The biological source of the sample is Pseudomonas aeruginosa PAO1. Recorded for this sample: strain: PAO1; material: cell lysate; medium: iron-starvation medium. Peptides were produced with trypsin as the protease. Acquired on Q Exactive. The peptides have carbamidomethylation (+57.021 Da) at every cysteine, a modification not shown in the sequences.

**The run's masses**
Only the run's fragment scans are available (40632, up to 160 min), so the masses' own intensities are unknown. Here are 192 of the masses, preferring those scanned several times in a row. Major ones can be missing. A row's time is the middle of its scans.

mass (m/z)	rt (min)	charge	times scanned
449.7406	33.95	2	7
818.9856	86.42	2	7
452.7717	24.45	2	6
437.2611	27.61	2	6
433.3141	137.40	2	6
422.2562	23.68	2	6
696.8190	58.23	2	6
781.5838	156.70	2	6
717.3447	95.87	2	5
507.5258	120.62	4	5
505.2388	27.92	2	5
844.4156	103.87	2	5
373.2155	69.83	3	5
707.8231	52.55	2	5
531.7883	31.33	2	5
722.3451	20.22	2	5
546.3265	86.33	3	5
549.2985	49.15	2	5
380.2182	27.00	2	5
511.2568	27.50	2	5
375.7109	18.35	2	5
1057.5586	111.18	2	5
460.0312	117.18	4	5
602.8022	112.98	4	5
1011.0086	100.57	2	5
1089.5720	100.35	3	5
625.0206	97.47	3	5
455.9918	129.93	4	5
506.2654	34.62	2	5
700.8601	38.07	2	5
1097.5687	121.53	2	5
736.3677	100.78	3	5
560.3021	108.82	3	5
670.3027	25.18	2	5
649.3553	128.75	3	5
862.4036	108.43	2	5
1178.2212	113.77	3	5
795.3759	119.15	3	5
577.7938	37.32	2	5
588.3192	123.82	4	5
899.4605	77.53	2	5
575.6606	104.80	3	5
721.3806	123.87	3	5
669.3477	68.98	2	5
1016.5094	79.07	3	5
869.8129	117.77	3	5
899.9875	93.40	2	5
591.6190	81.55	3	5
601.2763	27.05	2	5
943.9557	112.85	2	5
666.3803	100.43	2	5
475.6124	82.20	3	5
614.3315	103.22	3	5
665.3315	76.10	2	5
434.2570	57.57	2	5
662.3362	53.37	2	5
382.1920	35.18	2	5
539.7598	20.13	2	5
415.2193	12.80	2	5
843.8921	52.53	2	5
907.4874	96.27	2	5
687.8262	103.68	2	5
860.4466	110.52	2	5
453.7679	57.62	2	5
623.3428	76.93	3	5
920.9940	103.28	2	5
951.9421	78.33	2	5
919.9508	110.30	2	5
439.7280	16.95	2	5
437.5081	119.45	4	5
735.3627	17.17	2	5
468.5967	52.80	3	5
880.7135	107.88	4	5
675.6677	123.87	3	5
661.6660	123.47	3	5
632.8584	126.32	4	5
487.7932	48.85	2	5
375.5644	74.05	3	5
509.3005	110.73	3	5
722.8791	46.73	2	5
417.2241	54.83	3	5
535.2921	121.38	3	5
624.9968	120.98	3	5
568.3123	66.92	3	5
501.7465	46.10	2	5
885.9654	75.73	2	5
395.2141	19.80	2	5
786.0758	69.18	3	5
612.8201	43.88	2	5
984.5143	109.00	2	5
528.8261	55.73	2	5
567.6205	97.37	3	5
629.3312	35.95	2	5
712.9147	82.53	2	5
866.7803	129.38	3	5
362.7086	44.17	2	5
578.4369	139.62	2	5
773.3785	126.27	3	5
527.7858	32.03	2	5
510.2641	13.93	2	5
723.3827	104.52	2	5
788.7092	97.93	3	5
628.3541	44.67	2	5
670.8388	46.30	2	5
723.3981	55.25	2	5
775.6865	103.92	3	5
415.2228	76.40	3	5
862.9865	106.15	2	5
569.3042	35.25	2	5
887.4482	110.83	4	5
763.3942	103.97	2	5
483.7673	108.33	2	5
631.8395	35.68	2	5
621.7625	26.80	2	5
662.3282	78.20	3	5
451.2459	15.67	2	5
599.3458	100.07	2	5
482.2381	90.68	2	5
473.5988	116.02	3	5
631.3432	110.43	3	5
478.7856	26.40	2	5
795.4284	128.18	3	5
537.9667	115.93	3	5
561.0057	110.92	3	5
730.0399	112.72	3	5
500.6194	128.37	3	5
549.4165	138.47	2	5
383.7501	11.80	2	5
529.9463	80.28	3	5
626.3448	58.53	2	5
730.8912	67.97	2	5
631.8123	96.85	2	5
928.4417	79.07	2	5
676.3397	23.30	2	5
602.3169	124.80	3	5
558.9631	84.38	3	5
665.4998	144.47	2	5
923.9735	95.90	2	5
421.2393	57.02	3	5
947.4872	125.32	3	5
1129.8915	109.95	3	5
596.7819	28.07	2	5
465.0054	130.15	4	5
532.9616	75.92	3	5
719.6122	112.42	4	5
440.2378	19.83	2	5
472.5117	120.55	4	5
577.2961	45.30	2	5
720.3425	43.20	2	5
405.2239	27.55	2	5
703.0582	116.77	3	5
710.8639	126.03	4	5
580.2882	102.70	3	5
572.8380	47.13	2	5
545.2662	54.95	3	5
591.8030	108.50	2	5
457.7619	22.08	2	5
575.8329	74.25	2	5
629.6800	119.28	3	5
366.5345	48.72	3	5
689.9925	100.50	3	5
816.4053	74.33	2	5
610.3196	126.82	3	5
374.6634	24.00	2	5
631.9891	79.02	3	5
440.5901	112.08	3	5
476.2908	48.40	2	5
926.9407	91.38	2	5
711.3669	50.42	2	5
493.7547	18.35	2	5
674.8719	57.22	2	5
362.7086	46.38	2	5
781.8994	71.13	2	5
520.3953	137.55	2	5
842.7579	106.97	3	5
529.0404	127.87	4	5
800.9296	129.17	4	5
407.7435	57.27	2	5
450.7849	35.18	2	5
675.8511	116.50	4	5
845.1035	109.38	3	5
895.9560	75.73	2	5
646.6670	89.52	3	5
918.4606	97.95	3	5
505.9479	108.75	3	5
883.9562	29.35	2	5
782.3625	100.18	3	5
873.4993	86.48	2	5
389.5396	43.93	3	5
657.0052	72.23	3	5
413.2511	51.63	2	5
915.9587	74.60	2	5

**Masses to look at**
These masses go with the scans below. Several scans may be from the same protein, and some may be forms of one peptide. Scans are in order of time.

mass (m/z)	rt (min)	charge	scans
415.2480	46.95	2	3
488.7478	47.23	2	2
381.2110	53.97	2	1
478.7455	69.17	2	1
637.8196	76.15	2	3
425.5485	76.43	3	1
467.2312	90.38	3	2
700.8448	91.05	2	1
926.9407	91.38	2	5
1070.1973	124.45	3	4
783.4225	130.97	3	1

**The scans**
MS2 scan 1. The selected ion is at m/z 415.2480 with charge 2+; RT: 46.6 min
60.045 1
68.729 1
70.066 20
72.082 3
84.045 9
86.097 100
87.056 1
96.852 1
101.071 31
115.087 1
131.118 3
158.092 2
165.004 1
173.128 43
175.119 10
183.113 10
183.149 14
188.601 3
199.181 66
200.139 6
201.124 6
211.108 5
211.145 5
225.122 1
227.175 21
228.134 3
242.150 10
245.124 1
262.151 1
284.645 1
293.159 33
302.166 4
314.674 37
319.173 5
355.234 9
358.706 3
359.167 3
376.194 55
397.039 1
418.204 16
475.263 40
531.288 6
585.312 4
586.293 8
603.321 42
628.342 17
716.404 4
Call: LLQVGGSR 0.99
Annotation:
| m/z | ion |
|---|---|
| 60.045 | immonium S |
| 72.082 | immonium V |
| 84.045 | immonium Q-NH3 |
| 86.097 | immonium L/I |
| 101.071 | immonium Q |
| 158.092 | y1-NH3 |
| 175.119 | y1 |
| 188.601 | y4 2+ |
| 199.181 | a2 |
| 200.139 | int QV-CO |
| 227.175 | b2 |
| 228.134 | int QV |
| 242.150 | int LQ |
| 245.124 | y2-NH3 |
| 262.151 | y2 |
| 293.159 | y6-H2O 2+ |
| 302.166 | y6 2+ |
| 319.173 | y3 |
| 355.234 | b3 |
| 358.706 | y7 2+ |
| 359.167 | y4-NH3 |
| 376.194 | y4 |
| 475.263 | y5 |
| 585.312 | y6-H2O |
| 586.293 | y6-NH3 |
| 603.321 | y6 |
| 716.404 | y7 |

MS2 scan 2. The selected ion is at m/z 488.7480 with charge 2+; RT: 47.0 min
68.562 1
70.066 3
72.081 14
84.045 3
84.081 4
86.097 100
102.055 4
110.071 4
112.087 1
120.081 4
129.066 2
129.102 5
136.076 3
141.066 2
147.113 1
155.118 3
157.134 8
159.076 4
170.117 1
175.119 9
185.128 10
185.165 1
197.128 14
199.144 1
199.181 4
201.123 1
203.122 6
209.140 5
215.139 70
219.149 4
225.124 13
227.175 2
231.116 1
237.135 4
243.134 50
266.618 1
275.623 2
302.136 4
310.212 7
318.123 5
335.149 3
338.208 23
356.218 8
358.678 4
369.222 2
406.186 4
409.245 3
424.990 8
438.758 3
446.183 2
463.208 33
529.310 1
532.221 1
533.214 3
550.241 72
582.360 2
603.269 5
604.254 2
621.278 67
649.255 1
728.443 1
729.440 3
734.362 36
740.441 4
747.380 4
Call: ELLASGACR 0.99
Annotation:
| m/z | ion |
|---|---|
| 84.045 | immonium E-H2O |
| 86.097 | immonium L/I |
| 102.055 | a1 |
| 112.087 | immonium R-NH3 |
| 129.066 | int GA |
| 141.066 | int AS-H2O |
| 157.134 | int LA-CO |
| 159.076 | int AS |
| 175.119 | y1 |
| 185.128 | int LA |
| 199.181 | int LL-CO |
| 215.139 | a2 |
| 225.124 | b2-H2O |
| 227.175 | int LL |
| 243.134 | b2 |
| 266.618 | y5-H2O 2+ |
| 275.623 | y5 2+ |
| 302.136 | y6-H2O 2+ |
| 318.123 | y2-NH3 |
| 335.149 | y2 |
| 338.208 | b3-H2O |
| 356.218 | b3 |
| 358.678 | y7-H2O 2+ |
| 406.186 | y3 |
| 409.245 | b4-H2O |
| 446.183 | y4-NH3 |
| 463.208 | y4 |
| 533.214 | y5-NH3 |
| 550.241 | y5 |
| 603.269 | y6-H2O |
| 604.254 | y6-NH3 |
| 621.278 | y6 |
| 734.362 | y7 |

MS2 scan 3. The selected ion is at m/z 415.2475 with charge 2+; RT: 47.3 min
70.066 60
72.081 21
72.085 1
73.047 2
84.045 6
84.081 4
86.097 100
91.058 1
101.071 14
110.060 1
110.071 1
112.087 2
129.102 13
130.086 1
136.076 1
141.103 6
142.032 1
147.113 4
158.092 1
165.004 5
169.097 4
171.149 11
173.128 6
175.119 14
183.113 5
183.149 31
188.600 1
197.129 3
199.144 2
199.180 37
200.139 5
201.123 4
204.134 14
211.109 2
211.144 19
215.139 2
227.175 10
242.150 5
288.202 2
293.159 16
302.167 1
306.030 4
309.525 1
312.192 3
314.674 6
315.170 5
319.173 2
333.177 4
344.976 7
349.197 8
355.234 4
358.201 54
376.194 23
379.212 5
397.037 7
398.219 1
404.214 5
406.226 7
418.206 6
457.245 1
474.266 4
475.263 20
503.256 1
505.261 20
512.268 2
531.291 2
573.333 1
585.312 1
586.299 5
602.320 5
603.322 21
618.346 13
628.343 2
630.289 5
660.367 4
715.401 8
Same precursor as scan 1. Recurring here: that scan's b3, y1, y3, y4, y4 2+, y5, y6 and y6 2+.
Call: LLQVGGSR 0.85; else LPLTAEGK selected as M+1 0.05
Different peptides fit this precursor.
Annotation (first sequence):
| m/z | ion |
|---|---|
| 72.081 | immonium V |
| 84.045 | immonium Q-NH3 |
| 86.097 | immonium L/I |
| 101.071 | immonium Q |
| 112.087 | immonium R-NH3 |
| 158.092 | y1-NH3 |
| 175.119 | y1 |
| 188.600 | y4 2+ |
| 199.180 | a2 |
| 227.175 | b2 |
| 293.159 | y6-H2O 2+ |
| 302.167 | y6 2+ |
| 319.173 | y3 |
| 355.234 | b3 |
| 376.194 | y4 |
| 475.263 | y5 |
| 585.312 | y6-H2O |
| 586.299 | y6-NH3 |
| 603.322 | y6 |

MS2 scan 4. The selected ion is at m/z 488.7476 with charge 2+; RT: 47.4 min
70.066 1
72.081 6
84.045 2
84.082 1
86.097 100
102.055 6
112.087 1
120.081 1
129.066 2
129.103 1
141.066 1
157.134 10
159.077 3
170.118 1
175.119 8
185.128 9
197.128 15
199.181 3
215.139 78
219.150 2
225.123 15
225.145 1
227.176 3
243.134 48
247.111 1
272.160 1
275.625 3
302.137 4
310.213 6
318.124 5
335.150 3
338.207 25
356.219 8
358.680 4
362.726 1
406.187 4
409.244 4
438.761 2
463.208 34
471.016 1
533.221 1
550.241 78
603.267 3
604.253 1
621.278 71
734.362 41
The same precursor as scan 2 and at about the same time. Recurring here: scan 2's y1, y2, y3, y4, y5, y5 2+, y6 and y7.
Call: ELLASGACR 0.99
Annotation:
| m/z | ion |
|---|---|
| 84.045 | immonium E-H2O |
| 86.097 | immonium L/I |
| 102.055 | a1 |
| 112.087 | immonium R-NH3 |
| 129.066 | int GA |
| 141.066 | int AS-H2O |
| 157.134 | int LA-CO |
| 159.077 | int AS |
| 175.119 | y1 |
| 185.128 | int LA |
| 199.181 | int LL-CO |
| 215.139 | a2 |
| 225.123 | b2-H2O |
| 227.176 | int LL |
| 243.134 | b2 |
| 272.160 | int LAS |
| 275.625 | y5 2+ |
| 302.137 | y6-H2O 2+ |
| 318.124 | y2-NH3 |
| 335.150 | y2 |
| 338.207 | b3-H2O |
| 356.219 | b3 |
| 358.680 | y7-H2O 2+ |
| 406.187 | y3 |
| 409.244 | b4-H2O |
| 463.208 | y4 |
| 550.241 | y5 |
| 603.267 | y6-H2O |
| 604.253 | y6-NH3 |
| 621.278 | y6 |
| 734.362 | y7 |

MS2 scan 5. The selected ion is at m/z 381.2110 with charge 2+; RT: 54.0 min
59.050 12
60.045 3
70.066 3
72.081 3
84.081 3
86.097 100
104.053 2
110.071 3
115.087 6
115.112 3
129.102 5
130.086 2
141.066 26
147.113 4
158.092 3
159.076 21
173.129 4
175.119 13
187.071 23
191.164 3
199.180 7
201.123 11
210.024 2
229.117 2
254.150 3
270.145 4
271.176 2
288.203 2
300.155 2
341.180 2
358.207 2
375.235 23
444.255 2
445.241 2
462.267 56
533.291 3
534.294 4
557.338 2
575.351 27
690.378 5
Call: ADLSSLR 0.99
Annotation:
| m/z | ion |
|---|---|
| 60.045 | immonium S |
| 86.097 | immonium L/I |
| 158.092 | y1-NH3 |
| 159.076 | a2 |
| 173.129 | int LS-CO |
| 175.119 | y1 |
| 187.071 | b2 |
| 201.123 | int LS |
| 229.117 | int DL |
| 271.176 | y2-NH3 |
| 288.203 | y2 |
| 300.155 | b3 |
| 358.207 | y3-NH3 |
| 375.235 | y3 |
| 444.255 | y4-H2O |
| 445.241 | y4-NH3 |
| 462.267 | y4 |
| 557.338 | y5-H2O |
| 575.351 | y5 |
| 690.378 | y6 |

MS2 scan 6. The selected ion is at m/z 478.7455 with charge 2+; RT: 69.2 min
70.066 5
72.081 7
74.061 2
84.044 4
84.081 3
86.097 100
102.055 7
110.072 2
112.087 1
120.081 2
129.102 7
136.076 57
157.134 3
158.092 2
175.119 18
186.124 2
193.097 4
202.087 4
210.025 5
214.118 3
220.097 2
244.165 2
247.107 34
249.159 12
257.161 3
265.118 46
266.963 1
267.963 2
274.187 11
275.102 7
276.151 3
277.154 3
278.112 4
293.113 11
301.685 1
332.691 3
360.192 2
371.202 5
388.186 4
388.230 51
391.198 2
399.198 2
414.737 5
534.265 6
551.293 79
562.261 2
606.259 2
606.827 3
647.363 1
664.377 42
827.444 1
Call: EYLYNVR 0.99
Annotation:
| m/z | ion |
|---|---|
| 72.081 | immonium V |
| 84.044 | immonium E-H2O |
| 86.097 | immonium L/I |
| 102.055 | a1 |
| 112.087 | immonium R-NH3 |
| 136.076 | immonium Y |
| 158.092 | y1-NH3 |
| 175.119 | y1 |
| 186.124 | int NV-CO |
| 214.118 | int NV |
| 249.159 | int YL-CO |
| 257.161 | y2-NH3 |
| 265.118 | a2 |
| 274.187 | y2 |
| 275.102 | b2-H2O |
| 276.151 | y4 2+ |
| 277.154 | int YL |
| 278.112 | int YN |
| 293.113 | b2 |
| 332.691 | y5 2+ |
| 371.202 | y3-NH3 |
| 388.186 | b3-H2O |
| 388.230 | y3 |
| 391.198 | int LYN |
| 534.265 | y4-NH3 |
| 551.293 | y4 |
| 664.377 | y5 |
| 827.444 | y6 |

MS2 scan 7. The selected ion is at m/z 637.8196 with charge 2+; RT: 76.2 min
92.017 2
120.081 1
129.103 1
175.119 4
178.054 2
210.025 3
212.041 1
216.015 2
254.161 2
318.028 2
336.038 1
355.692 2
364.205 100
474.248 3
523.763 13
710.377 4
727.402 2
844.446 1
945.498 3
Call: IDGFDPRPMAR 0.90
Annotation:
| m/z | ion |
|---|---|
| 120.081 | immonium F |
| 175.119 | y1 |
| 254.161 | int PR |
| 355.692 | y6-NH3 2+ |
| 364.205 | y6 2+ |
| 474.248 | y4 |
| 523.763 | y9 2+ |
| 710.377 | y6-NH3 |
| 727.402 | y6 |

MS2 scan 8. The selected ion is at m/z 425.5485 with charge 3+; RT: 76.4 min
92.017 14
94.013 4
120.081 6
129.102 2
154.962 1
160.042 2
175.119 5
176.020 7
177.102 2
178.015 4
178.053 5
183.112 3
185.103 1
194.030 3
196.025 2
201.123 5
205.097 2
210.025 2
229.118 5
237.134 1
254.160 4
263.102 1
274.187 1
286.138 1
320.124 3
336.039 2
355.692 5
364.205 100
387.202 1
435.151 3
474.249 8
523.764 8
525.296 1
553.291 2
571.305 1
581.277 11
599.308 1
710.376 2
The same neutral mass as scan 7, in a different charge state and at about the same time. Shared peaks include scan 7's y1, y4, y6 2+ and y9 2+.
Call: IDGFDPRPMAR 0.99
Annotation:
| m/z | ion |
|---|---|
| 120.081 | immonium F |
| 175.119 | y1 |
| 177.102 | int GF-CO |
| 201.123 | a2 |
| 205.097 | int GF |
| 229.118 | b2 |
| 254.160 | int PR |
| 263.102 | int FD |
| 286.138 | b3 |
| 320.124 | int DGF |
| 355.692 | y6-NH3 2+ |
| 364.205 | y6 2+ |
| 435.151 | int DGFD |
| 474.249 | y4 |
| 523.764 | y9 2+ |
| 553.291 | int PRPMA |
| 581.277 | y10 2+ |
| 710.376 | y6-NH3 |

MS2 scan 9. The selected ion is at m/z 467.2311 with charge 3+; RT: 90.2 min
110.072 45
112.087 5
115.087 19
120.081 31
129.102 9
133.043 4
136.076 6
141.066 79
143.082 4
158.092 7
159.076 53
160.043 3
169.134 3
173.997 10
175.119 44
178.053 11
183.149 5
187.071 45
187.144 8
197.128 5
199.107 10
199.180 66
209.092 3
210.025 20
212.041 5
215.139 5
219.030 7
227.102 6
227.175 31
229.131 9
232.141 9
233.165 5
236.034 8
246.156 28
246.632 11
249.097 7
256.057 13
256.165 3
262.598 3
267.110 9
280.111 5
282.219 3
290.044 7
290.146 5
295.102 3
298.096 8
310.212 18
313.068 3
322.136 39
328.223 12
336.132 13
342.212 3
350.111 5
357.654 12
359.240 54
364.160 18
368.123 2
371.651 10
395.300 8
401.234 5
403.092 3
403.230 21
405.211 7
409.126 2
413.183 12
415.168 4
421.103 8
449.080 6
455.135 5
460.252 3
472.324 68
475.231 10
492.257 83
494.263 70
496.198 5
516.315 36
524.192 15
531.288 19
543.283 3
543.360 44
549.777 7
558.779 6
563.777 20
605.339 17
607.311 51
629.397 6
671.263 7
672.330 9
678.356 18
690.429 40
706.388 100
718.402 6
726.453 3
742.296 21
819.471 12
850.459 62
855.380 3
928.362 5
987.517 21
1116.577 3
Call: ADPEHCFALIAR 0.99
Annotation:
| m/z | ion |
|---|---|
| 110.072 | immonium H |
| 112.087 | immonium R-NH3 |
| 120.081 | immonium F |
| 133.043 | immonium C(cam) |
| 158.092 | y1-NH3 |
| 159.076 | a2 |
| 175.119 | y1 |
| 187.071 | b2 |
| 199.107 | int PE-CO |
| 199.180 | int LI-CO |
| 209.092 | int PE-H2O |
| 227.102 | int PE |
| 227.175 | int LI |
| 229.131 | y2-NH3 |
| 246.156 | y2 |
| 249.097 | int EH-H2O |
| 267.110 | int EH |
| 298.096 | int HC |
| 342.212 | y3-NH3 |
| 359.240 | y3 |
| 364.160 | int PEH |
| 405.211 | y10 3+ |
| 472.324 | y4 |
| 494.263 | y8 2+ |
| 524.192 | int PEHC |
| 543.360 | y5 |
| 549.777 | y9-H2O 2+ |
| 558.779 | y9 2+ |
| 607.311 | y10 2+ |
| 671.263 | int PEHCF |
| 690.429 | y6 |
| 742.296 | int PEHCFA |
| 850.459 | y7 |
| 928.362 | b8 |
| 987.517 | y8 |

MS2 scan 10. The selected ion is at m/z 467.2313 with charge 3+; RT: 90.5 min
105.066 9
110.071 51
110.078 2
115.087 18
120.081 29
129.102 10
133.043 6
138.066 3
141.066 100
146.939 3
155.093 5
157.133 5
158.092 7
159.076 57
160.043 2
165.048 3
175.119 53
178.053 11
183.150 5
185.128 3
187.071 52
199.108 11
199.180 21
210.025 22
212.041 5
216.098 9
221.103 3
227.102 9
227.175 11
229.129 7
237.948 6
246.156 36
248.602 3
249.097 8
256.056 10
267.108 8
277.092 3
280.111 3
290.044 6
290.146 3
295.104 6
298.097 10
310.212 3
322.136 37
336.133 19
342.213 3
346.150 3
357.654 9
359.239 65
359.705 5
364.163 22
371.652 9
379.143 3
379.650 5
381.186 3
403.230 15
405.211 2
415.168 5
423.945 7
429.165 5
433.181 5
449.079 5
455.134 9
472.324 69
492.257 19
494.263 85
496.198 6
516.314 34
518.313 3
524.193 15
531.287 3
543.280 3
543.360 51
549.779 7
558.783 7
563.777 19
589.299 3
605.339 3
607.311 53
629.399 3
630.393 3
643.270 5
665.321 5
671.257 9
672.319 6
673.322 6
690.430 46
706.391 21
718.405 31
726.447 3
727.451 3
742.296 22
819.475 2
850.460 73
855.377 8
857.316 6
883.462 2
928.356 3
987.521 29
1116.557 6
Same precursor as scan 9 and at about the same time. The peaks in common include scan 9's y5, y6, y7, y8, y8 2+, y9 2+, y10 2+ and y10 3+.
Call: ADPEHCFALIAR 0.99
Annotation:
| m/z | ion |
|---|---|
| 110.071 | immonium H |
| 120.081 | immonium F |
| 133.043 | immonium C(cam) |
| 157.133 | int AL-CO |
| 158.092 | y1-NH3 |
| 159.076 | a2 |
| 175.119 | y1 |
| 185.128 | int AL |
| 187.071 | b2 |
| 199.108 | int PE-CO |
| 199.180 | int LI-CO |
| 227.102 | int PE |
| 227.175 | int LI |
| 229.129 | y2-NH3 |
| 246.156 | y2 |
| 249.097 | int EH-H2O |
| 267.108 | int EH |
| 298.097 | int HC |
| 342.213 | y3-NH3 |
| 346.150 | int PEH-H2O |
| 359.239 | y3 |
| 364.163 | int PEH |
| 379.143 | int CFA |
| 405.211 | y10 3+ |
| 429.165 | b7 2+ |
| 472.324 | y4 |
| 494.263 | y8 2+ |
| 524.193 | int PEHC |
| 543.360 | y5 |
| 549.779 | y9-H2O 2+ |
| 558.783 | y9 2+ |
| 607.311 | y10 2+ |
| 671.257 | int PEHCF |
| 690.430 | y6 |
| 742.296 | int PEHCFA |
| 850.460 | y7 |
| 857.316 | b7 |
| 928.356 | b8 |
| 987.521 | y8 |
| 1116.557 | y9 |

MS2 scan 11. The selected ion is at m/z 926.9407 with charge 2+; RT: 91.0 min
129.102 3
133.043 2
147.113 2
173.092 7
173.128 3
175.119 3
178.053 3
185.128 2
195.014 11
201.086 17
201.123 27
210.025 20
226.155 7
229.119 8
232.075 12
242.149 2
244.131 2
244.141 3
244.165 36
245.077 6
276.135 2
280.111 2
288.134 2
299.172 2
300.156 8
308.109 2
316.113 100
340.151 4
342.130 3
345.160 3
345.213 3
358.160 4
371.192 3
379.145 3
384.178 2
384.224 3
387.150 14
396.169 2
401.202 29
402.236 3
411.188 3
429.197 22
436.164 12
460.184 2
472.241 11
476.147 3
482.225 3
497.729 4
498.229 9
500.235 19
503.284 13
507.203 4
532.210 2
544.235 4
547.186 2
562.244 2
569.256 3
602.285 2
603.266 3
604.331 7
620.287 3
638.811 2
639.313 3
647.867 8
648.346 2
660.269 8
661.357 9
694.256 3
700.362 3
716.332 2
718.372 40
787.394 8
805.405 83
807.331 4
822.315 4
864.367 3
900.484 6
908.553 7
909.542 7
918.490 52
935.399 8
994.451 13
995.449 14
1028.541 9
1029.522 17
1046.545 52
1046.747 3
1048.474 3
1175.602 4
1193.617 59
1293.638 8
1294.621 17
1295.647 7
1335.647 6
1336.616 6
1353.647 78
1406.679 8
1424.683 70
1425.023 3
Call: AEDIACFQLSGGTTGTPK 0.99
Annotation:
| m/z | ion |
|---|---|
| 129.102 | y1-H2O |
| 133.043 | immonium C(cam) |
| 147.113 | y1 |
| 173.092 | a2 |
| 173.128 | int LS-CO |
| 185.128 | int IA |
| 201.086 | b2 |
| 201.123 | int LS |
| 226.155 | y2-H2O |
| 229.119 | int DI |
| 232.075 | int AC |
| 242.149 | int QL |
| 244.165 | y2 |
| 245.077 | int ED |
| 276.135 | int FQ |
| 300.156 | int DIA |
| 316.113 | b3 |
| 340.151 | int EDI-H2O |
| 345.160 | int IAC |
| 345.213 | y3 |
| 358.160 | int EDI |
| 379.145 | int ACF |
| 384.224 | y4-H2O |
| 401.202 | a4 |
| 402.236 | y4 |
| 411.188 | b4-H2O |
| 429.197 | b4 |
| 436.164 | int CFQ |
| 460.184 | int DIAC |
| 472.241 | a5 |
| 482.225 | b5-H2O |
| 500.235 | b5 |
| 503.284 | y5 |
| 507.203 | int ACFQ |
| 604.331 | y6 |
| 660.269 | b6 |
| 661.357 | y7 |
| 700.362 | y8-H2O |
| 718.372 | y8 |
| 787.394 | y9-H2O |
| 805.405 | y9 |
| 807.331 | b7 |
| 900.484 | y10-H2O |
| 918.490 | y10 |
| 935.399 | b8 |
| 1028.541 | y11-H2O |
| 1029.522 | y11-NH3 |
| 1046.545 | y11 |
| 1048.474 | b9 |
| 1175.602 | y12-H2O |
| 1193.617 | y12 |
| 1335.647 | y13-H2O |
| 1336.616 | y13-NH3 |
| 1353.647 | y13 |
| 1406.679 | y14-H2O |
| 1424.683 | y14 |

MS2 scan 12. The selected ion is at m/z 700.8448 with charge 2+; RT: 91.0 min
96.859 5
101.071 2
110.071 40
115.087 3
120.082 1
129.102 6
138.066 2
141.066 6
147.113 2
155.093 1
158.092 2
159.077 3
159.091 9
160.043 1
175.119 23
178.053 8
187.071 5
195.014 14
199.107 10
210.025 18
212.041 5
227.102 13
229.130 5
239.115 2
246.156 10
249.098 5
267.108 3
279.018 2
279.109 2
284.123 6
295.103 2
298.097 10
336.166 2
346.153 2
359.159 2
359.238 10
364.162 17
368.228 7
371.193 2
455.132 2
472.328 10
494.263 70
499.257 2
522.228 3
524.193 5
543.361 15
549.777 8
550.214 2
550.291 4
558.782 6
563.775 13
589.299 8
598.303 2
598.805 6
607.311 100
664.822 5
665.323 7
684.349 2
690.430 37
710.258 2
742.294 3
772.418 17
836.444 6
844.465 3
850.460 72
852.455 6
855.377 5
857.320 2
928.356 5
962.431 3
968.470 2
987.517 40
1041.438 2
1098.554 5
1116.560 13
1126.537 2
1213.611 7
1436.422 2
Call: ADPEHCFALIAR selected as M+1 0.99
Annotation:
| m/z | ion |
|---|---|
| 110.071 | immonium H |
| 120.082 | immonium F |
| 158.092 | y1-NH3 |
| 159.077 | a2 |
| 175.119 | y1 |
| 187.071 | b2 |
| 199.107 | int PE-CO |
| 227.102 | int PE |
| 229.130 | y2-NH3 |
| 239.115 | int EH-CO |
| 246.156 | y2 |
| 249.098 | int EH-H2O |
| 267.108 | int EH |
| 284.123 | b3 |
| 298.097 | int HC |
| 346.153 | int PEH-H2O |
| 359.238 | y3 |
| 364.162 | int PEH |
| 472.328 | y4 |
| 494.263 | y8 2+ |
| 524.193 | int PEHC |
| 543.361 | y5 |
| 549.777 | y9-H2O 2+ |
| 558.782 | y9 2+ |
| 598.303 | y10-H2O 2+ |
| 598.805 | y10-NH3 2+ |
| 607.311 | y10 2+ |
| 664.822 | y11 2+ |
| 665.323 | y11 2+ iso1 |
| 690.430 | y6 |
| 710.258 | b6 |
| 742.294 | int PEHCFA |
| 850.460 | y7 |
| 857.320 | b7 |
| 928.356 | b8 |
| 987.517 | y8 |
| 1041.438 | b9 |
| 1098.554 | y9-H2O |
| 1116.560 | y9 |
| 1213.611 | y10 |

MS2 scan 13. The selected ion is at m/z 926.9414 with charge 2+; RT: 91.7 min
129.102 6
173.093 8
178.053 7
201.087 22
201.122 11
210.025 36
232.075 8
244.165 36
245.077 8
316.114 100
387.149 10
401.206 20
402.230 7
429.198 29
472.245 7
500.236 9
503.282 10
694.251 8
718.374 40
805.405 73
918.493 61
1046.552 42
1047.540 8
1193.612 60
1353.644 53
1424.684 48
The same precursor as scan 11. The peaks in common include scan 11's y5, y8, y9, y10, y11, y12, y13 and y14.
Call: AEDIACFQLSGGTTGTPK 0.99
Annotation:
| m/z | ion |
|---|---|
| 129.102 | y1-H2O |
| 173.093 | a2 |
| 201.087 | b2 |
| 201.122 | int LS |
| 232.075 | int AC |
| 244.165 | y2 |
| 245.077 | int ED |
| 316.114 | b3 |
| 401.206 | a4 |
| 402.230 | y4 |
| 429.198 | b4 |
| 500.236 | b5 |
| 503.282 | y5 |
| 718.374 | y8 |
| 805.405 | y9 |
| 918.493 | y10 |
| 1046.552 | y11 |
| 1193.612 | y12 |
| 1353.644 | y13 |
| 1424.684 | y14 |

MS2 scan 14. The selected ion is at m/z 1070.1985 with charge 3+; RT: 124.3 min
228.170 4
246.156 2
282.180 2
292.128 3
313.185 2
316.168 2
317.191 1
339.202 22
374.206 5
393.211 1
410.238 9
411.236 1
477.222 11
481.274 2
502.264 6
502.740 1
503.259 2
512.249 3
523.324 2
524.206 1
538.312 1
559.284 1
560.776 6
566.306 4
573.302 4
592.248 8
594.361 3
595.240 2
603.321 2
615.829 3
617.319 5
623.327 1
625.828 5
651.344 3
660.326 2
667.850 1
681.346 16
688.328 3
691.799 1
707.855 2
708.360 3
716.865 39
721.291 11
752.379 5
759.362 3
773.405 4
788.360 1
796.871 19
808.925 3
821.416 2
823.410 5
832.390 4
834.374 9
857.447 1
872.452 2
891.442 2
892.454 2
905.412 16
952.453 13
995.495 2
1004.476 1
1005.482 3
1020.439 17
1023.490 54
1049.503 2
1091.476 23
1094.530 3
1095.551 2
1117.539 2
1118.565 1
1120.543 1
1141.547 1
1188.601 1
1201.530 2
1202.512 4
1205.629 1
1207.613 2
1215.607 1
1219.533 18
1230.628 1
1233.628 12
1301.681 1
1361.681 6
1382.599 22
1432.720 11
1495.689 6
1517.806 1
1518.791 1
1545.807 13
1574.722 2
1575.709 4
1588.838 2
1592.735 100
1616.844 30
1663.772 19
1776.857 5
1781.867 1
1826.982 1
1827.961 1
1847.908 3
Call: MALIHGEAEAPLQALAPLYQADALEDCAAR 0.99
Annotation:
| m/z | ion |
|---|---|
| 246.156 | y2 |
| 282.180 | int APL |
| 292.128 | int YQ |
| 313.185 | int LQA |
| 316.168 | b3 |
| 317.191 | y3 |
| 339.202 | int PLQ |
| 374.206 | int PLY |
| 410.238 | int APLQ |
| 477.222 | y4 |
| 502.264 | int PLYQ |
| 512.249 | b10 2+ |
| 523.324 | int PLQAL |
| 538.312 | a5 |
| 560.776 | b11 2+ |
| 566.306 | b5 |
| 573.302 | int PLYQA |
| 592.248 | y5 |
| 594.361 | int PLQALA |
| 617.319 | b12 2+ |
| 623.327 | b6 |
| 681.346 | b13 2+ |
| 688.328 | int PLYQAD |
| 691.799 | y12 2+ |
| 707.855 | b14-H2O 2+ |
| 708.360 | b14-H2O 2+ iso1 |
| 716.865 | b14 2+ |
| 721.291 | y6 |
| 752.379 | b7 |
| 773.405 | b15 2+ |
| 788.360 | y14-NH3 2+ |
| 796.871 | y14 2+ |
| 808.925 | b16 2+ |
| 823.410 | b8 |
| 832.390 | y15 2+ |
| 834.374 | y7 |
| 857.447 | b17 2+ |
| 905.412 | y8 |
| 952.453 | b9 |
| 995.495 | a10 |
| 1005.482 | b10-H2O |
| 1020.439 | y9 |
| 1023.490 | b10 |
| 1091.476 | y10 |
| 1120.543 | b11 |
| 1201.530 | y11-H2O |
| 1202.512 | y11-NH3 |
| 1205.629 | a12 |
| 1215.607 | b12-H2O |
| 1219.533 | y11 |
| 1233.628 | b12 |
| 1361.681 | b13 |
| 1382.599 | y12 |
| 1432.720 | b14 |
| 1495.689 | y13 |
| 1517.806 | a15 |
| 1545.807 | b15 |
| 1574.722 | y14-H2O |
| 1575.709 | y14-NH3 |
| 1588.838 | a16 |
| 1592.735 | y14 |
| 1616.844 | b16 |
| 1663.772 | y15 |
| 1776.857 | y16 |
| 1826.982 | b18 |

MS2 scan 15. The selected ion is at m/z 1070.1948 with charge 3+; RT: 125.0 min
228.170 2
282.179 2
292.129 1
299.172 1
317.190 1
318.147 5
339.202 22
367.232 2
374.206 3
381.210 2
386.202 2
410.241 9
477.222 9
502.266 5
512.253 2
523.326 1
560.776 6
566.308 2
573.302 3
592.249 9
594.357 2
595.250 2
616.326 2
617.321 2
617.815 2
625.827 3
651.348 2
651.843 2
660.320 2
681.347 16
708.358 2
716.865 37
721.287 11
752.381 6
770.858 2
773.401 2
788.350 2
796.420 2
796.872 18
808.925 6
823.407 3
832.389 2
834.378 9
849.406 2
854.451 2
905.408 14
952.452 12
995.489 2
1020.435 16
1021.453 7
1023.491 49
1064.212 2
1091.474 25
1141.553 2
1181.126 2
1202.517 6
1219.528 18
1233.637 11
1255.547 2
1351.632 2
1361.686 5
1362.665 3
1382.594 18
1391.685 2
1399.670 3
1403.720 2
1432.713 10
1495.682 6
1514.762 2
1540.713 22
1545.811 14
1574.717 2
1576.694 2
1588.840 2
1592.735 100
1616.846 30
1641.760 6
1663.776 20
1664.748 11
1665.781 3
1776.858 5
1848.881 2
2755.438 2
The same precursor as scan 14. The peaks in common include that scan's y11, y12, y13, y14, y14 2+, y15, y15 2+ and y16.
Call: MALIHGEAEAPLQALAPLYQADALEDCAAR 0.99
Annotation:
| m/z | ion |
|---|---|
| 282.179 | int APL |
| 292.129 | int YQ |
| 317.190 | y3 |
| 339.202 | int PLQ |
| 374.206 | int PLY |
| 410.241 | int APLQ |
| 477.222 | y4 |
| 502.266 | int PLYQ |
| 512.253 | b10 2+ |
| 523.326 | int PLQAL |
| 560.776 | b11 2+ |
| 566.308 | b5 |
| 573.302 | int PLYQA |
| 592.249 | y5 |
| 594.357 | int PLQALA |
| 617.321 | b12 2+ |
| 681.347 | b13 2+ |
| 708.358 | b14-NH3 2+ |
| 716.865 | b14 2+ |
| 721.287 | y6 |
| 752.381 | b7 |
| 773.401 | b15 2+ |
| 788.350 | y14-NH3 2+ |
| 796.872 | y14 2+ |
| 808.925 | b16 2+ |
| 823.407 | b8 |
| 832.389 | y15 2+ |
| 834.378 | y7 |
| 905.408 | y8 |
| 952.452 | b9 |
| 1020.435 | y9 |
| 1023.491 | b10 |
| 1091.474 | y10 |
| 1202.517 | y11-NH3 |
| 1219.528 | y11 |
| 1233.637 | b12 |
| 1361.686 | b13 |
| 1382.594 | y12 |
| 1432.713 | b14 |
| 1495.682 | y13 |
| 1545.811 | b15 |
| 1574.717 | y14-H2O |
| 1588.840 | a16 |
| 1592.735 | y14 |
| 1616.846 | b16 |
| 1663.776 | y15 |
| 1776.858 | y16 |

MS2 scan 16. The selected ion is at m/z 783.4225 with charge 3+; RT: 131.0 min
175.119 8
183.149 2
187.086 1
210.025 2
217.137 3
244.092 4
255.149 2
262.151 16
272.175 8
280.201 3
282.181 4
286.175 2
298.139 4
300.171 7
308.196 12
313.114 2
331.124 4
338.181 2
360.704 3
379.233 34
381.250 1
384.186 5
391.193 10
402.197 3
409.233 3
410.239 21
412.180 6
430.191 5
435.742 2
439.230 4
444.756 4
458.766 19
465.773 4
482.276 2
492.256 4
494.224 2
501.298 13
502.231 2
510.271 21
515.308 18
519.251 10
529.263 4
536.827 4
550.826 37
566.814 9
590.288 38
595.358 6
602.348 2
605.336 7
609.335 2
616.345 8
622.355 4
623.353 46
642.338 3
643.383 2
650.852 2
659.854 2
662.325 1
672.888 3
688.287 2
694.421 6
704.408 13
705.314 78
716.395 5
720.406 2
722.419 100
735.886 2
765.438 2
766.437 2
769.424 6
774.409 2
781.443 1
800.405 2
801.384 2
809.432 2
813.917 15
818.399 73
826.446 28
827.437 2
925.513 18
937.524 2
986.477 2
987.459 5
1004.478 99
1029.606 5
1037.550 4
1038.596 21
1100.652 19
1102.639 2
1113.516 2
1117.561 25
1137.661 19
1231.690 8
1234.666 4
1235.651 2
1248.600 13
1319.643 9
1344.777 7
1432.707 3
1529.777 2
Call: VTHTALVPPLAMLWLDAQESR 0.99
Annotation:
| m/z | ion |
|---|---|
| 175.119 | y1 |
| 262.151 | y2 |
| 272.175 | int LW-CO |
| 282.181 | int PLA |
| 286.175 | int TAL |
| 300.171 | int LW |
| 308.196 | int PPL |
| 338.181 | b3 |
| 379.233 | int PPLA |
| 381.250 | int ALVP |
| 391.193 | y3 |
| 410.239 | b8 2+ |
| 439.230 | b4 |
| 458.766 | b9 2+ |
| 492.256 | b5-H2O |
| 494.224 | y8-NH3 2+ |
| 510.271 | b5 |
| 515.308 | b10 2+ |
| 519.251 | y4 |
| 550.826 | b11 2+ |
| 590.288 | y5 |
| 595.358 | a6 |
| 605.336 | b6-H2O |
| 616.345 | b12 2+ |
| 623.353 | b6 |
| 672.888 | b13 2+ |
| 688.287 | y6-NH3 |
| 694.421 | a7 |
| 704.408 | b7-H2O |
| 705.314 | y6 |
| 722.419 | b7 |
| 813.917 | y14 2+ |
| 818.399 | y7 |
| 987.459 | y8-NH3 |
| 1004.478 | y8 |
| 1029.606 | b10 |
| 1100.652 | b11 |
| 1117.561 | y9 |
| 1231.690 | b12 |
| 1248.600 | y10 |
| 1319.643 | y11 |
| 1344.777 | b13 |
| 1529.777 | y13 |

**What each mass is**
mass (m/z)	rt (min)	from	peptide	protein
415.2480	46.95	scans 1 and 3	LLQVGGSR	pchD
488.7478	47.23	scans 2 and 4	ELLASGACR	pchD
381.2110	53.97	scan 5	ADLSSLR	pchD
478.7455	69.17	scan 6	EYLYNVR	pchD
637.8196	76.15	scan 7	IDGFDPRPMAR	pchD
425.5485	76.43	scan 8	IDGFDPRPMAR	pchD
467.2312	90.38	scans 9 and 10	ADPEHCFALIAR	pchD
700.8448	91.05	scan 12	ADPEHCFALIAR selected as M+1	pchD
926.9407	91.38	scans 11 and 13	AEDIACFQLSGGTTGTPK	pchD
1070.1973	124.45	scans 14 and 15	MALIHGEAEAPLQALAPLYQADALEDCAAR	pchD
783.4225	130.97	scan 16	VTHTALVPPLAMLWLDAQESR	pchD

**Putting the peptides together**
- Scans 1, 2, 3, 4, 5, 6, 7, 8, 9, 10, 11, 12, 13, 14, 15 and 16: 9 peptides of Pyochelin synthase PchD (pchD, Q9HWG3). These scans cover residues 141-208, 216-222, 269-280, 283-303 and 305-319 of its 547 residues.